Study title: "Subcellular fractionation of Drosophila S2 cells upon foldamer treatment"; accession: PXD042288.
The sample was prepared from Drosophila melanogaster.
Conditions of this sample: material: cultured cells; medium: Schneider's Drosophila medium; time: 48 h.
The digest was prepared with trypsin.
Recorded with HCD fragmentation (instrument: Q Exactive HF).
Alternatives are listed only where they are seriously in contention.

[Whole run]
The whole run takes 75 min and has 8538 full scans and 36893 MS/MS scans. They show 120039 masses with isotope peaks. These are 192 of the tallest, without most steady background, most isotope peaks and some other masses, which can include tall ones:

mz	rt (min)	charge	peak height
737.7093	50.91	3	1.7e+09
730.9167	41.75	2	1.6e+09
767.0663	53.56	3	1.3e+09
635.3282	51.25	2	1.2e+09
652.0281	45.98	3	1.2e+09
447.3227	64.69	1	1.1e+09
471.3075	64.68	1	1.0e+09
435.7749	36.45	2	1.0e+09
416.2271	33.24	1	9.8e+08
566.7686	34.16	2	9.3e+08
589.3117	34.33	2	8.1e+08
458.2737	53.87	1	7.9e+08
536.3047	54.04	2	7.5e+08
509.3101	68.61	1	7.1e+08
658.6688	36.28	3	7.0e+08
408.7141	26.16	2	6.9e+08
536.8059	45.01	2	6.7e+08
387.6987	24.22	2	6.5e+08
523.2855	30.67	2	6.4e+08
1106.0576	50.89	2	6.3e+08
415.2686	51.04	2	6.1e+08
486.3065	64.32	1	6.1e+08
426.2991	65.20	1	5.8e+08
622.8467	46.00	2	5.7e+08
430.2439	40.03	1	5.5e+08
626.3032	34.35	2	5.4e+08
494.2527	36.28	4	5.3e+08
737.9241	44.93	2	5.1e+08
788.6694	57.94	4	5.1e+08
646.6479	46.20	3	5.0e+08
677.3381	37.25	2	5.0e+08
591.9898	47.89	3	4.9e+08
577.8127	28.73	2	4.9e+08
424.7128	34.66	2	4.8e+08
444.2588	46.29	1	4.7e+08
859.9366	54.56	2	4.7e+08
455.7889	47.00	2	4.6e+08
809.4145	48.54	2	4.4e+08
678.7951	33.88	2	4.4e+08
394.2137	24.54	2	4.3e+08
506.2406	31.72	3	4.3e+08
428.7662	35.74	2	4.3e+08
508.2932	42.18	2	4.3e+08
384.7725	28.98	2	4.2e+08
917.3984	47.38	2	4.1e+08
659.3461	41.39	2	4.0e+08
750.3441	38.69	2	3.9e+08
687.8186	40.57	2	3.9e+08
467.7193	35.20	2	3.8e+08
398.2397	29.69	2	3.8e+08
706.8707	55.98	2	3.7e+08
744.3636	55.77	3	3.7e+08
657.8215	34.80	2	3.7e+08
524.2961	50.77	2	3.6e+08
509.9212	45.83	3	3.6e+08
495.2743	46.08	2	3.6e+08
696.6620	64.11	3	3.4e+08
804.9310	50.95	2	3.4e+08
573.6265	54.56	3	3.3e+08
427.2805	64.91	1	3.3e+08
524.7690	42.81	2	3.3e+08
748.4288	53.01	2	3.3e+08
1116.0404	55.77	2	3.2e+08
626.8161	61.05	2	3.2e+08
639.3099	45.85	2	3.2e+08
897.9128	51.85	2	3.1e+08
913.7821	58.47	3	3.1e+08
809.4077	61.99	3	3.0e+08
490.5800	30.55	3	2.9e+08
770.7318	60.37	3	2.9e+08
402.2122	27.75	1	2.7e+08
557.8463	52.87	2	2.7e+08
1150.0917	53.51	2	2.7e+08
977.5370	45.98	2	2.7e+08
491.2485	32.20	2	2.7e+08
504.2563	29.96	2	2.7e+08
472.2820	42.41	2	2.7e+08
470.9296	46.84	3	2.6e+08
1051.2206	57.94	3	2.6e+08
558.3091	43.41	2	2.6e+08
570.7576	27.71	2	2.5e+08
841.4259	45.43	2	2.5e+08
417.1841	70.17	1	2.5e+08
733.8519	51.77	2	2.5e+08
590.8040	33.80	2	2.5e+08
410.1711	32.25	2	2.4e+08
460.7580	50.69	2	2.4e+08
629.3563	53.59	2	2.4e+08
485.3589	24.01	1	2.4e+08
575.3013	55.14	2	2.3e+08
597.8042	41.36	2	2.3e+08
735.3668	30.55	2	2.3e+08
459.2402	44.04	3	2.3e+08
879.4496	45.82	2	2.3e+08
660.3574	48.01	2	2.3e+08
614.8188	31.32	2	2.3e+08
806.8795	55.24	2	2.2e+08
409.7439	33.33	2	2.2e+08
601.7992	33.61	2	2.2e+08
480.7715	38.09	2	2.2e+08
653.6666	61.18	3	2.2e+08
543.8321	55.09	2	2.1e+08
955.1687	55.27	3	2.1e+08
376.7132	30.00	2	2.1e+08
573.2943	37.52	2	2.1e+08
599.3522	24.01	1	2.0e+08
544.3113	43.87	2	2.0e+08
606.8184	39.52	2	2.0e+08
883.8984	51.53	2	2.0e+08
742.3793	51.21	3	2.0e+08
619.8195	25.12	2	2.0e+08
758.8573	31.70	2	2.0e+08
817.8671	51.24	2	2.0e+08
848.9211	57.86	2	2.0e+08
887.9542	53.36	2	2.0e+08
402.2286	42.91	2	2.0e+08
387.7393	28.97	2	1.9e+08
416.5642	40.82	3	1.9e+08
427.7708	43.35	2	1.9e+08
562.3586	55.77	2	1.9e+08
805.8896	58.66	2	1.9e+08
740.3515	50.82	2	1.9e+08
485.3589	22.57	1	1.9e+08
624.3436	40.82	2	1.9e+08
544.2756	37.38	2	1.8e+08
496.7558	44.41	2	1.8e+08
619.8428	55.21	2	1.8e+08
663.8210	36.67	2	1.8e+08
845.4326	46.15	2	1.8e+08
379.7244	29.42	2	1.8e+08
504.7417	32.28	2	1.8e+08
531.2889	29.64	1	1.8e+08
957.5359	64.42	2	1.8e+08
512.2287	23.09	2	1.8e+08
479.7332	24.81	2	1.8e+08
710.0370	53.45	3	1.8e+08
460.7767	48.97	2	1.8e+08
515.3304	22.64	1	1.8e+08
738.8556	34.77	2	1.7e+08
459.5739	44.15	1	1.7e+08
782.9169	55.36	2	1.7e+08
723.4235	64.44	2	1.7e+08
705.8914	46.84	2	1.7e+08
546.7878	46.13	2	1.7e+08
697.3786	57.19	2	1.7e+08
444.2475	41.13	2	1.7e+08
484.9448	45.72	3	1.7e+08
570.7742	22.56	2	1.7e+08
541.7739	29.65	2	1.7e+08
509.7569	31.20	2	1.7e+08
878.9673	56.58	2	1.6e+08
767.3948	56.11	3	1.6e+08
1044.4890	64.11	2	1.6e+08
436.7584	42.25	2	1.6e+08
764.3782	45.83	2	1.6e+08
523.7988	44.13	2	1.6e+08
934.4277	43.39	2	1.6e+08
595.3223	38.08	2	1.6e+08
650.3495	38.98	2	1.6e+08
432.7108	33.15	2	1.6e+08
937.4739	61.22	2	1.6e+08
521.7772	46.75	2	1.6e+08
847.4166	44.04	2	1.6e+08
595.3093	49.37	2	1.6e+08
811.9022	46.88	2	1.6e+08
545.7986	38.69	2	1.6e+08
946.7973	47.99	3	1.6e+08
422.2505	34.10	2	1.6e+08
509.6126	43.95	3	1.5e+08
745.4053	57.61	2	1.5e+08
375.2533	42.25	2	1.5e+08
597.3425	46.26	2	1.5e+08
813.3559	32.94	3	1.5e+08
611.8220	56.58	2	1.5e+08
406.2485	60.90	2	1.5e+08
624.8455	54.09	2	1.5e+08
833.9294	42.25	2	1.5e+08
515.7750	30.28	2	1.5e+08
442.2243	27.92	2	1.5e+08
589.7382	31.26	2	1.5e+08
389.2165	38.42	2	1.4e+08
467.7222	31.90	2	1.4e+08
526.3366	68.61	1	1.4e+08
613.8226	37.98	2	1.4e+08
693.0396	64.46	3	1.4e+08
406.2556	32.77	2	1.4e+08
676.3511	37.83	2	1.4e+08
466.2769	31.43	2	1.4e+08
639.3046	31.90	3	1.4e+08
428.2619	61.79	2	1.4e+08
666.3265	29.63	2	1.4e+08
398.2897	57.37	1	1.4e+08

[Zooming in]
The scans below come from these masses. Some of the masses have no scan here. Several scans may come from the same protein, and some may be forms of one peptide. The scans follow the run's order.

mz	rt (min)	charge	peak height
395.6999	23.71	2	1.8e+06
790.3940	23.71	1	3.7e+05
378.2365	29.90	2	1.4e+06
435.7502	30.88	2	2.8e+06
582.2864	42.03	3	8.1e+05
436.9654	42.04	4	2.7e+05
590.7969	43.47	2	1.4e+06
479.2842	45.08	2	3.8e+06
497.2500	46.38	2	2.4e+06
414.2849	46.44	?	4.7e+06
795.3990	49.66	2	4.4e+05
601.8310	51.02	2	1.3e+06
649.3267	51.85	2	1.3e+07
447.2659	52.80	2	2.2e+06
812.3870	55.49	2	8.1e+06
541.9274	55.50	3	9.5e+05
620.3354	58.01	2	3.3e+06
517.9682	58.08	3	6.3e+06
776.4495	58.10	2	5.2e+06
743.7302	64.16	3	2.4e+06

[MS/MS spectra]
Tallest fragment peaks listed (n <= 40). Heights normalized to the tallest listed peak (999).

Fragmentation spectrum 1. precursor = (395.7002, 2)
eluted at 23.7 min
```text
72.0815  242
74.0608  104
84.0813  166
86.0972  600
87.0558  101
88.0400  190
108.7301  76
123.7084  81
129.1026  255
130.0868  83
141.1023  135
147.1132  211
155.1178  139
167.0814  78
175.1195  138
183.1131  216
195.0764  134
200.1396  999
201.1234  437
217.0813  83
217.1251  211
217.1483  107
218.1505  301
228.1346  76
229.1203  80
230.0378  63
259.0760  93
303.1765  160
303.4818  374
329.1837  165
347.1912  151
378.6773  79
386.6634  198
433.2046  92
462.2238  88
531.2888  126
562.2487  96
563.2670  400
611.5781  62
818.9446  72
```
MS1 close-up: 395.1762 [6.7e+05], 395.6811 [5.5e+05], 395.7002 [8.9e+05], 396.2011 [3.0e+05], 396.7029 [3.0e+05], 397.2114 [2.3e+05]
Annotation:
147.1132 y1
218.1505 y2
347.1912 y3
462.2238 y4
563.2670 y5
228.1346 b2
329.1837 b3
129.1026 y1-H2O
130.0868 y1-NH3
201.1234 y2-NH3
87.0558 a1
200.1396 a2
217.0813 int. TD
74.0608 Imm-T
84.0813 Imm-K-NH3
86.0972 Imm-L/I
88.0400 Imm-D
Shortlist:
- NITDEAK (prob. 0.99)

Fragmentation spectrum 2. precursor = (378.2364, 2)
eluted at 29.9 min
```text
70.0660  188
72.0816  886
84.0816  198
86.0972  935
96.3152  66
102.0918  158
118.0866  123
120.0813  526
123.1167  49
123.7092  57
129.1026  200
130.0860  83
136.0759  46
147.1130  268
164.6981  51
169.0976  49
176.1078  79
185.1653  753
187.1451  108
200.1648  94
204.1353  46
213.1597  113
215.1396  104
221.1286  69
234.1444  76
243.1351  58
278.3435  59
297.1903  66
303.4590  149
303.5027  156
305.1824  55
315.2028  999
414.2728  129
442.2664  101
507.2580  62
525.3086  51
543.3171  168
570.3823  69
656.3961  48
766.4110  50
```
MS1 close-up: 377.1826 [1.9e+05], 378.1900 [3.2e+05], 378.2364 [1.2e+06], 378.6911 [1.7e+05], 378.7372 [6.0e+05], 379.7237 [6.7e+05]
Annotation:
147.1130 y1
315.2028 y3
414.2728 y4
543.3171 y5
656.3961 y6
213.1597 b2
129.1026 y1-H2O
130.0860 y1-NH3
297.1903 y3-H2O
525.3086 y5-H2O
185.1653 a2
169.0976 int. PA
215.1396 int. IE-CO
243.1351 int. IE
70.0660 Imm-P
72.0816 Imm-V
84.0816 Imm-K-NH3
86.0972 Imm-L/I
Shortlist:
- VIEVPAK (prob. 0.99)

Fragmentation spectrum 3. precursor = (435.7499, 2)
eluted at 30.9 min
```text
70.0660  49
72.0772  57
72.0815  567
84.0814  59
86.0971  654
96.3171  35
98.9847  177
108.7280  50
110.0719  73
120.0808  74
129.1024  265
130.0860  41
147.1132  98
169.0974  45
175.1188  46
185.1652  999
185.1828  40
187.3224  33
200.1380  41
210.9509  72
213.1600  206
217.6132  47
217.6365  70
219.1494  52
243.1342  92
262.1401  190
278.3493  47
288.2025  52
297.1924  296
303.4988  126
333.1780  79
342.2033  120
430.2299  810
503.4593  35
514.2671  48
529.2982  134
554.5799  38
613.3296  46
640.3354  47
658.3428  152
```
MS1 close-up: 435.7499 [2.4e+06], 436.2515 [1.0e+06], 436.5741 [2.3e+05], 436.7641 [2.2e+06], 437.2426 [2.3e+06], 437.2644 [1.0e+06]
Compared with scan 2, this peptide measures about 115.03 Da heavier. Shared peaks include that scan's b2. Shifted by that mass: that scan's y1 to 262.1401 (y2 here), y3 to 430.2299 (y4 here), y4 to 529.2982 (y5 here), y5 to 658.3428 (y6 here).
Annotation:
262.1401 y2
333.1780 y3
430.2299 y4
529.2982 y5
658.3428 y6
213.1600 b2
342.2033 b3
640.3354 y6-H2O
185.1652 a2
169.0974 int. PA
200.1380 int. AK
243.1342 int. IE
297.1924 int. PAK
70.0660 Imm-P
72.0815 Imm-V
84.0814 Imm-K-NH3
86.0971 Imm-L/I
Shortlist:
- VIEVPAKD (prob. 0.99)

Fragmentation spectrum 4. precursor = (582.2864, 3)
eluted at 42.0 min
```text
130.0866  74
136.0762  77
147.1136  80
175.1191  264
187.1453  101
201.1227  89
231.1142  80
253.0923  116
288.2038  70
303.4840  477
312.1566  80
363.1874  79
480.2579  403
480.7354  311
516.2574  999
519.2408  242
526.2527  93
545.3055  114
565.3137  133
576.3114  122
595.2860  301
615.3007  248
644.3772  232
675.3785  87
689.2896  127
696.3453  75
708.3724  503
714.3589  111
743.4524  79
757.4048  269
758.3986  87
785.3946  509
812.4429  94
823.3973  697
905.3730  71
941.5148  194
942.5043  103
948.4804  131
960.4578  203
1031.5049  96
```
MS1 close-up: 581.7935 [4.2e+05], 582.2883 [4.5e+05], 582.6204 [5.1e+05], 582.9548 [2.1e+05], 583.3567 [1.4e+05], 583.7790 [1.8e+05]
Annotation:
175.1191 y1
480.2579 y4
595.2860 y5
708.3724 y6
823.3973 y7
960.4578 y8
480.7354 y8++
1031.5049 y9
615.3007 y11++
516.2574 b4
714.3589 b6
785.3946 b7
519.2408 b9++
696.3453 b6-H2O
757.4048 a7
253.0923 int. HD
Shortlist:
- RPFDPTAHDLDASFR (prob. 0.99)

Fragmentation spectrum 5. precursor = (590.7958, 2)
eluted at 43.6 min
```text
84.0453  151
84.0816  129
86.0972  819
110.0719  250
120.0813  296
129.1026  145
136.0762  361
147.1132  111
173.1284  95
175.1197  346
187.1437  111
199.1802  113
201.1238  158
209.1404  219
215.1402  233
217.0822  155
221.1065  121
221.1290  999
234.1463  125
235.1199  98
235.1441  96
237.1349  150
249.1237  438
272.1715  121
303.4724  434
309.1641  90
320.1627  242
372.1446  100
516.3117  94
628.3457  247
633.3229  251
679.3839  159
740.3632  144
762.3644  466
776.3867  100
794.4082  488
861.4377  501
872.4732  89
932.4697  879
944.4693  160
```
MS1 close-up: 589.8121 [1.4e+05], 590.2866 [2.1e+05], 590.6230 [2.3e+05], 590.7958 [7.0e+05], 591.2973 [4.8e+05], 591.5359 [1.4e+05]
Annotation:
175.1197 y1
633.3229 y5
762.3644 y6
861.4377 y7
932.4697 y8
249.1237 b2
320.1627 b3
221.1290 a2
217.0822 int. ES
84.0453 Imm-E-H2O
86.0972 Imm-L/I
120.0813 Imm-F
Shortlist:
- TFAVESELER (prob. 0.99)

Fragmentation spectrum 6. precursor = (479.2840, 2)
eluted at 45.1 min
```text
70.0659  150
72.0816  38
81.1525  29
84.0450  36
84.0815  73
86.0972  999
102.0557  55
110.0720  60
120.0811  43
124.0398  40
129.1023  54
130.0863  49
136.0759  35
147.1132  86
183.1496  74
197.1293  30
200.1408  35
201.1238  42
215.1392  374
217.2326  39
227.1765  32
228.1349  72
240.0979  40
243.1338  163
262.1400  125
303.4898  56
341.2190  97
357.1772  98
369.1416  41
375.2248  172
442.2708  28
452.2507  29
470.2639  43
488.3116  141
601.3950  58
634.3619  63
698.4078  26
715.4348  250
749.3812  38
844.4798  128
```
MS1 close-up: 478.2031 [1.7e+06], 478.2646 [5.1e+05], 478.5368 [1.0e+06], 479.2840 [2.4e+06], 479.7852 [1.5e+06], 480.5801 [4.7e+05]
Annotation:
147.1132 y1
262.1400 y2
375.2248 y3
488.3116 y4
601.3950 y5
715.4348 y6
844.4798 y7
243.1338 b2
357.1772 b3
470.2639 b4
129.1023 y1-H2O
130.0863 y1-NH3
698.4078 y6-NH3
452.2507 b4-H2O
215.1392 a2
200.1408 int. NL-CO
227.1765 int. LL
228.1349 int. NL
341.2190 int. NLL
84.0450 Imm-E-H2O
84.0815 Imm-K-NH3
86.0972 Imm-L/I
102.0557 Imm-E
Shortlist:
- LENLLLDK (prob. 0.99)

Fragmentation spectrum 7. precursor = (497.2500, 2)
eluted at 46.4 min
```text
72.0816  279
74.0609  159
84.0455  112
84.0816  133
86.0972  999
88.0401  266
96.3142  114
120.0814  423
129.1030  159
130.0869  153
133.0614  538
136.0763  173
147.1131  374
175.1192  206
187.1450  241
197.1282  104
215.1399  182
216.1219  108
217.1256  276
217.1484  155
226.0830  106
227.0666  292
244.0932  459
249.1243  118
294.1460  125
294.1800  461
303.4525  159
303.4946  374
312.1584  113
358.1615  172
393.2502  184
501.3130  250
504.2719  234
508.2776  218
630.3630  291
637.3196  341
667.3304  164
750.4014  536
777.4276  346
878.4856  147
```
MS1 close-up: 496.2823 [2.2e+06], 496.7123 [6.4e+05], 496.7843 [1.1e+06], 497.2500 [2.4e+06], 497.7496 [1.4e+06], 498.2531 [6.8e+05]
Annotation:
147.1131 y1
294.1800 y2
637.3196 y5
750.4014 y6
244.0932 b2
129.1030 y1-H2O
130.0869 y1-NH3
226.0830 b2-H2O
227.0666 b2-NH3
84.0455 Imm-Q-NH3
84.0816 Imm-K-NH3
86.0972 Imm-L/I
88.0401 Imm-D
120.0814 Imm-F
Shortlist:
- QDLDDIFK (prob. 0.80)

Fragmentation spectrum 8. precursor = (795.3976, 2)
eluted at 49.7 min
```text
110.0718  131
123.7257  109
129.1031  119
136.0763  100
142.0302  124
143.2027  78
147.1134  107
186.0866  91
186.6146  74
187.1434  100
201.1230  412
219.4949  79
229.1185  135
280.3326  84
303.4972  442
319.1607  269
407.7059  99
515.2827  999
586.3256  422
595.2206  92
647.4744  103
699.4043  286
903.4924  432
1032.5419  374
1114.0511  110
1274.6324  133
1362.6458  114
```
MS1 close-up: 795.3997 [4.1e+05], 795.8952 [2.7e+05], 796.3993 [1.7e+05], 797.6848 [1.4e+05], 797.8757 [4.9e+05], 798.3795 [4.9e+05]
Annotation:
147.1134 y1
319.1607 y3
515.2827 y5
586.3256 y6
699.4043 y7
903.4924 y9
1032.5419 y10
1274.6324 y13
229.1185 b2
129.1031 y1-H2O
201.1230 a2
186.0866 int. GQ
Shortlist:
- DISGGQEGFLAPVGDK (prob. 0.99)

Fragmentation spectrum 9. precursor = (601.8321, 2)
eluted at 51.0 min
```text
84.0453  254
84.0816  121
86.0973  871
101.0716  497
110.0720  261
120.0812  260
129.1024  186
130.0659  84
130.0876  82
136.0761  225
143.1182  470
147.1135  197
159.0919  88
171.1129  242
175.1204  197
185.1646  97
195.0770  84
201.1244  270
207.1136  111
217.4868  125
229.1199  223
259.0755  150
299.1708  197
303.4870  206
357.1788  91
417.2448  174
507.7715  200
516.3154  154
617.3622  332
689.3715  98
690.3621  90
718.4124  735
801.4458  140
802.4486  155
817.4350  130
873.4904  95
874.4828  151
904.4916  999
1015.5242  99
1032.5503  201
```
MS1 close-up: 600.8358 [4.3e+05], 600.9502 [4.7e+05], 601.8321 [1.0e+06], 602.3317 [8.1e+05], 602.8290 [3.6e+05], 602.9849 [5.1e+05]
Annotation:
175.1204 y1
417.2448 y3
516.3154 y4
617.3622 y5
718.4124 y6
904.4916 y7
1032.5503 y8
171.1129 b2
299.1708 b3
1015.5242 y8-NH3
507.7715 y8-H2O++
143.1182 a2
201.1244 int. TV
84.0453 Imm-E-H2O
86.0973 Imm-L/I
101.0716 Imm-Q
159.0919 Imm-W
Shortlist:
- GLQWTTVIER (prob. 0.99)

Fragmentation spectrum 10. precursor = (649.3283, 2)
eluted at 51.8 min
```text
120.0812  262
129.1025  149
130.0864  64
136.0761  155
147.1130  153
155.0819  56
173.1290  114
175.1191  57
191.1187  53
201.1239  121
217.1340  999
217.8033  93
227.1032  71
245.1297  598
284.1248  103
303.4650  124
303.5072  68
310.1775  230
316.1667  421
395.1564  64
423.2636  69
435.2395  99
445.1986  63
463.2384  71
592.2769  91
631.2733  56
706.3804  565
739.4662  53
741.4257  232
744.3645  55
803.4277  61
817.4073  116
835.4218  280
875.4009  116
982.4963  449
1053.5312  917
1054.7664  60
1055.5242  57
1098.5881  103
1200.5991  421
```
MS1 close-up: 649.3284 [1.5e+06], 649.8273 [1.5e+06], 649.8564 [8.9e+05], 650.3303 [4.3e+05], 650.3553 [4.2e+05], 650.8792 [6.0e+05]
Annotation:
147.1130 y1
310.1775 y2
423.2636 y3
706.3804 y6
835.4218 y7
982.4963 y8
1053.5312 y9
1200.5991 y10
245.1297 b2
316.1667 b3
463.2384 b4
592.2769 b5
875.4009 b8
129.1025 y1-H2O
130.0864 y1-NH3
817.4073 y7-H2O
217.1340 a2
435.2395 a4
155.0819 int. GP
227.1032 int. PE
284.1248 int. EGP
120.0812 Imm-F
136.0761 Imm-Y
Shortlist:
- PFAFEGPEIYK (prob. 0.99)

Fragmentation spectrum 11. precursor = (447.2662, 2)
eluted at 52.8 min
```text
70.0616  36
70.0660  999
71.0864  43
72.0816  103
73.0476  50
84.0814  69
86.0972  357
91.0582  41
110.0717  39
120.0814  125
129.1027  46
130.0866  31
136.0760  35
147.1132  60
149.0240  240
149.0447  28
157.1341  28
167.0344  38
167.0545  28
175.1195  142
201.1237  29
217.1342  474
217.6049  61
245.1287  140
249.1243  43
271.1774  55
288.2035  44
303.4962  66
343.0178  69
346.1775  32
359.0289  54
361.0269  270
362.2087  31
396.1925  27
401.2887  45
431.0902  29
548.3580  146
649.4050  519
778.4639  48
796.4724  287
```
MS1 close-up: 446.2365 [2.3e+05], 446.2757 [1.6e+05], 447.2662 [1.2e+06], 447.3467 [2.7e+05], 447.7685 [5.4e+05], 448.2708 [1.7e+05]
Annotation:
175.1195 y1
288.2035 y2
401.2887 y3
548.3580 y4
649.4050 y5
796.4724 y6
245.1287 b2
346.1775 b3
271.1774 y2-NH3
778.4639 y6-H2O
217.1342 a2
249.1243 int. FT
362.2087 int. TFI
396.1925 int. FTF
70.0660 Imm-P
86.0972 Imm-L/I
120.0814 Imm-F
Shortlist:
- PFTFIIR (prob. 0.99)

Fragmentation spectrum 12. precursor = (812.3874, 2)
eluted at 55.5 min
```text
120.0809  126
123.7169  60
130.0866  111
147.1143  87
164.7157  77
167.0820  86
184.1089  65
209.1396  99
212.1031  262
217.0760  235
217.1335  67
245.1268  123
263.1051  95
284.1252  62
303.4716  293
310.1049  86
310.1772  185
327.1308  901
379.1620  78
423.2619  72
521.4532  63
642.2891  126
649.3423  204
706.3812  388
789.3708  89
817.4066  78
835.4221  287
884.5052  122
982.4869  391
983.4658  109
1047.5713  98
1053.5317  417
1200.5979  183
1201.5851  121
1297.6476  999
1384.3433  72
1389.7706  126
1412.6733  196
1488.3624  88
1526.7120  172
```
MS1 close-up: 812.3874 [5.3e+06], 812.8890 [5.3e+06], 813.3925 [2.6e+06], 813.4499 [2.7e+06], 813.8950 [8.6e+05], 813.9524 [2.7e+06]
Relative to scan 10, the neutral mass is about 326.12 Da heavier. Recurring here: that scan's y1, y2, y3, y6, y7, y8, y9 and y10. Moved by the same mass: scan 10's b3 to 642.2891 (b6 here), b4 to 789.3708 (b7 here).
Annotation:
147.1143 y1
310.1772 y2
423.2619 y3
706.3812 y6
835.4221 y7
982.4869 y8
1053.5317 y9
1200.5979 y10
1297.6476 y11
1412.6733 y12
1526.7120 y13
212.1031 b2
327.1308 b3
642.2891 b6
789.3708 b7
130.0866 y1-NH3
817.4066 y7-H2O
310.1049 b3-NH3
184.1089 a2
217.1335 int. PF-CO
245.1268 int. PF
284.1252 int. EGP
120.0809 Imm-F
Shortlist:
- PNDPFAFEGPEIYK (prob. 0.99)

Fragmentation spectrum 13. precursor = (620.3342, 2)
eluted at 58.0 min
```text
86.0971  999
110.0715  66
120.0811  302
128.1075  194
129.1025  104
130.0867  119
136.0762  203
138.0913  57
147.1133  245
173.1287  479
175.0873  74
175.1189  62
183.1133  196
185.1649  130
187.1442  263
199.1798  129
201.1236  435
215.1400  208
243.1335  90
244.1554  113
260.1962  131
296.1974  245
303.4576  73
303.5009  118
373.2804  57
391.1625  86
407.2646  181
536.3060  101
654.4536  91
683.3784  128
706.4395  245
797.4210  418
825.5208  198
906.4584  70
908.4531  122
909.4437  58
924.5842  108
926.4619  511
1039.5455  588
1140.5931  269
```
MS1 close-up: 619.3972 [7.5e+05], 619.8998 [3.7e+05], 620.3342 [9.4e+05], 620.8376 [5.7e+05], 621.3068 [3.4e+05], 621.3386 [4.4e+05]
Annotation:
147.1133 y1
260.1962 y2
407.2646 y3
536.3060 y4
683.3784 y5
797.4210 y6
926.4619 y7
1039.5455 y8
1140.5931 y9
201.1236 b2
129.1025 y1-H2O
130.0867 y1-NH3
908.4531 y7-H2O
909.4437 y7-NH3
183.1133 b2-H2O
296.1974 b3-H2O
173.1287 a2
187.1442 int. TL-CO
215.1400 int. TL
243.1335 int. LE
391.1625 int. ENF
86.0971 Imm-L/I
120.0811 Imm-F
Shortlist:
- VTLENFEFLK (prob. 0.99)

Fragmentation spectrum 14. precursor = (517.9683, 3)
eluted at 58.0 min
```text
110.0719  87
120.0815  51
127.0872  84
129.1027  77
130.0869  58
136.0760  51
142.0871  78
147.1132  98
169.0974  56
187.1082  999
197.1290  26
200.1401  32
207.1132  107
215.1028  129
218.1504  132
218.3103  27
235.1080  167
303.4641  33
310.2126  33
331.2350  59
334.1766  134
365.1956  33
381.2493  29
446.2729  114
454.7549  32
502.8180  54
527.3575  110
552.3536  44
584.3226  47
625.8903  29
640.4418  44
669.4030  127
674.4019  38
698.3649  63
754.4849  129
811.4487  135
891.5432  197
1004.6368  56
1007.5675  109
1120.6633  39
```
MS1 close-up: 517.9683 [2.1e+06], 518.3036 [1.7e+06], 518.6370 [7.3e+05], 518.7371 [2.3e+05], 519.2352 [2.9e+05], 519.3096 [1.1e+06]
Annotation:
147.1132 y1
218.1504 y2
331.2350 y3
527.3575 y5
640.4418 y6
754.4849 y7
891.5432 y8
446.2729 y8++
1004.6368 y9
502.8180 y9++
552.3536 y10++
625.8903 y11++
669.4030 y12++
215.1028 b2
129.1027 y1-H2O
130.0869 y1-NH3
200.1401 y2-H2O
187.1082 a2
197.1290 int. PV
207.1132 int. SF-CO
235.1080 int. SF
310.2126 int. LPV
334.1766 int. VSF
365.1956 int. IHN
381.2493 int. PVIA
110.0719 Imm-H
120.0815 Imm-F
Shortlist:
- DVSFVIHNLPVIAK (prob. 0.99)

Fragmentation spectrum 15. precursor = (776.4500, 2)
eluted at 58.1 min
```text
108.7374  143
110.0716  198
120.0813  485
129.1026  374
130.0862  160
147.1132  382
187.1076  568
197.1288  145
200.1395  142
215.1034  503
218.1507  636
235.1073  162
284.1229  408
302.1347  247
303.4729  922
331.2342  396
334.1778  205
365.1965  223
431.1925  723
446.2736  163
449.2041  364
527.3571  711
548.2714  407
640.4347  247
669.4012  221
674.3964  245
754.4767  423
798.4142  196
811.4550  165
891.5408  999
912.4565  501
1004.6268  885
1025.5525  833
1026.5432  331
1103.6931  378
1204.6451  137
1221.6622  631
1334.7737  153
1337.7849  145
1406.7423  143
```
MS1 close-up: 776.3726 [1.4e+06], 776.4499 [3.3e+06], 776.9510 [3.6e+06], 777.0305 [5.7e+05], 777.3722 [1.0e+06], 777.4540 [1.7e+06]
Same neutral mass as scan 14, at another charge and at about the same time. The peaks in common include that scan's y3, y5, y6, y7, y8, y8++, y9 and y12++.
Annotation:
147.1132 y1
218.1507 y2
331.2342 y3
527.3571 y5
640.4347 y6
754.4767 y7
891.5408 y8
446.2736 y8++
1004.6268 y9
1103.6931 y10
1337.7849 y12
669.4012 y12++
215.1034 b2
302.1347 b3
449.2041 b4
548.2714 b5
798.4142 b7
912.4565 b8
1221.6622 b11
129.1026 y1-H2O
130.0862 y1-NH3
200.1395 y2-H2O
284.1229 b3-H2O
431.1925 b4-H2O
1204.6451 b11-NH3
187.1076 a2
197.1288 int. PV
235.1073 int. SF
334.1778 int. VSF
110.0716 Imm-H
120.0813 Imm-F
Shortlist:
- DVSFVIHNLPVIAK (prob. 0.99)

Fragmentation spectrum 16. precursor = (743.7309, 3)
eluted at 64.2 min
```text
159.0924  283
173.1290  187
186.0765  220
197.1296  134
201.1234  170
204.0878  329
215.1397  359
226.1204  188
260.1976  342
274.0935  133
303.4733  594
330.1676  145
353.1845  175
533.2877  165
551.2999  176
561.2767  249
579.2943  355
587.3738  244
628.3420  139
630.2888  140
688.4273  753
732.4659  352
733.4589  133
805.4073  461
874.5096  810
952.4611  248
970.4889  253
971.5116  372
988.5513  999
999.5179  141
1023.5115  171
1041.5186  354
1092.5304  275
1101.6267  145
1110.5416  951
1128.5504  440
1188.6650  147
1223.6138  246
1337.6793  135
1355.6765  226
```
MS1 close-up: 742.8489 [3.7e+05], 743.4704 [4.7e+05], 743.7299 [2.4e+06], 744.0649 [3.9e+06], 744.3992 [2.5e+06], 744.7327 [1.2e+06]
Annotation:
260.1976 y2
587.3738 y5
688.4273 y6
874.5096 y7
988.5513 y8
1101.6267 y9
1188.6650 y10
579.2943 b5
970.4889 b8
1041.5186 b9
1128.5504 b10
1355.6765 b12
971.5116 y8-NH3
353.1845 b3-H2O
561.2767 b5-H2O
805.4073 b7-H2O
952.4611 b8-H2O
1023.5115 b9-H2O
1110.5416 b10-H2O
1223.6138 b11-H2O
1337.6793 b12-H2O
215.1397 a2
173.1290 int. SI-CO
201.1234 int. SI
330.1676 int. TDL
159.0924 Imm-W
Shortlist:
- EIQAHPFFASINWTDLVLK (prob. 0.99)

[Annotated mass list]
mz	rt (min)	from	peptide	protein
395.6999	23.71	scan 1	NITDEAK	Akt
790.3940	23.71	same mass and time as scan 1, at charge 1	NITDEAK	Akt
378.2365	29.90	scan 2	VIEVPAK	Sps1
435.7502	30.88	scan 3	VIEVPAKD	Sps1
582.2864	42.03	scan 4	RPFDPTAHDLDASFR	Sps1
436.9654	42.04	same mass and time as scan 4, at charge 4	RPFDPTAHDLDASFR	Sps1
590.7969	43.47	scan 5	TFAVESELER	Akt
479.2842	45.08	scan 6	LENLLLDK	Akt
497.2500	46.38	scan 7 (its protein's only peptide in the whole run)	QDLDDIFK (uncertain)	Uncharacterized protein, isoform D (A0A0B4KHG9), if the peptide is right (rests on one peptide)
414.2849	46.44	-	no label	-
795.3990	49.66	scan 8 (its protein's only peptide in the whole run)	DISGGQEGFLAPVGDK	woc (rests on one peptide)
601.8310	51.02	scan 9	GLQWTTVIER	Akt
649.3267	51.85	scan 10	PFAFEGPEIYK	Nap1
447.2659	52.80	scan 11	PFTFIIR	Akt
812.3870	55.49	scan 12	PNDPFAFEGPEIYK	Nap1
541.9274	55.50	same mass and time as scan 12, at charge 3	PNDPFAFEGPEIYK	Nap1
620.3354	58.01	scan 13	VTLENFEFLK	Akt
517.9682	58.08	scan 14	DVSFVIHNLPVIAK	Sps1
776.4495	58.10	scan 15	DVSFVIHNLPVIAK	Sps1
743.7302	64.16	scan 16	EIQAHPFFASINWTDLVLK	Akt

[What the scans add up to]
- Scans 1, 5, 6, 9, 11, 13 and 16: 7 peptides of RAC serine/threonine-protein kinase (Akt, Q8INB9). These scans cover residues 173-199, 261-270, 392-399, 486-492 and 516-534 of its 611 residues.
- Scans 2, 3, 4, 14 and 15: 4 peptides of Inactive selenide, water dikinase-like protein (Sps1, O18373). These scans cover residues 25-39, 307-320 and 391-398 of its 398 residues.
- Scans 10 and 12: 2 peptides of Nucleosome assembly protein NAP-1 (Nap1, Q24150). These scans cover residues 217-230 of its 370 residues.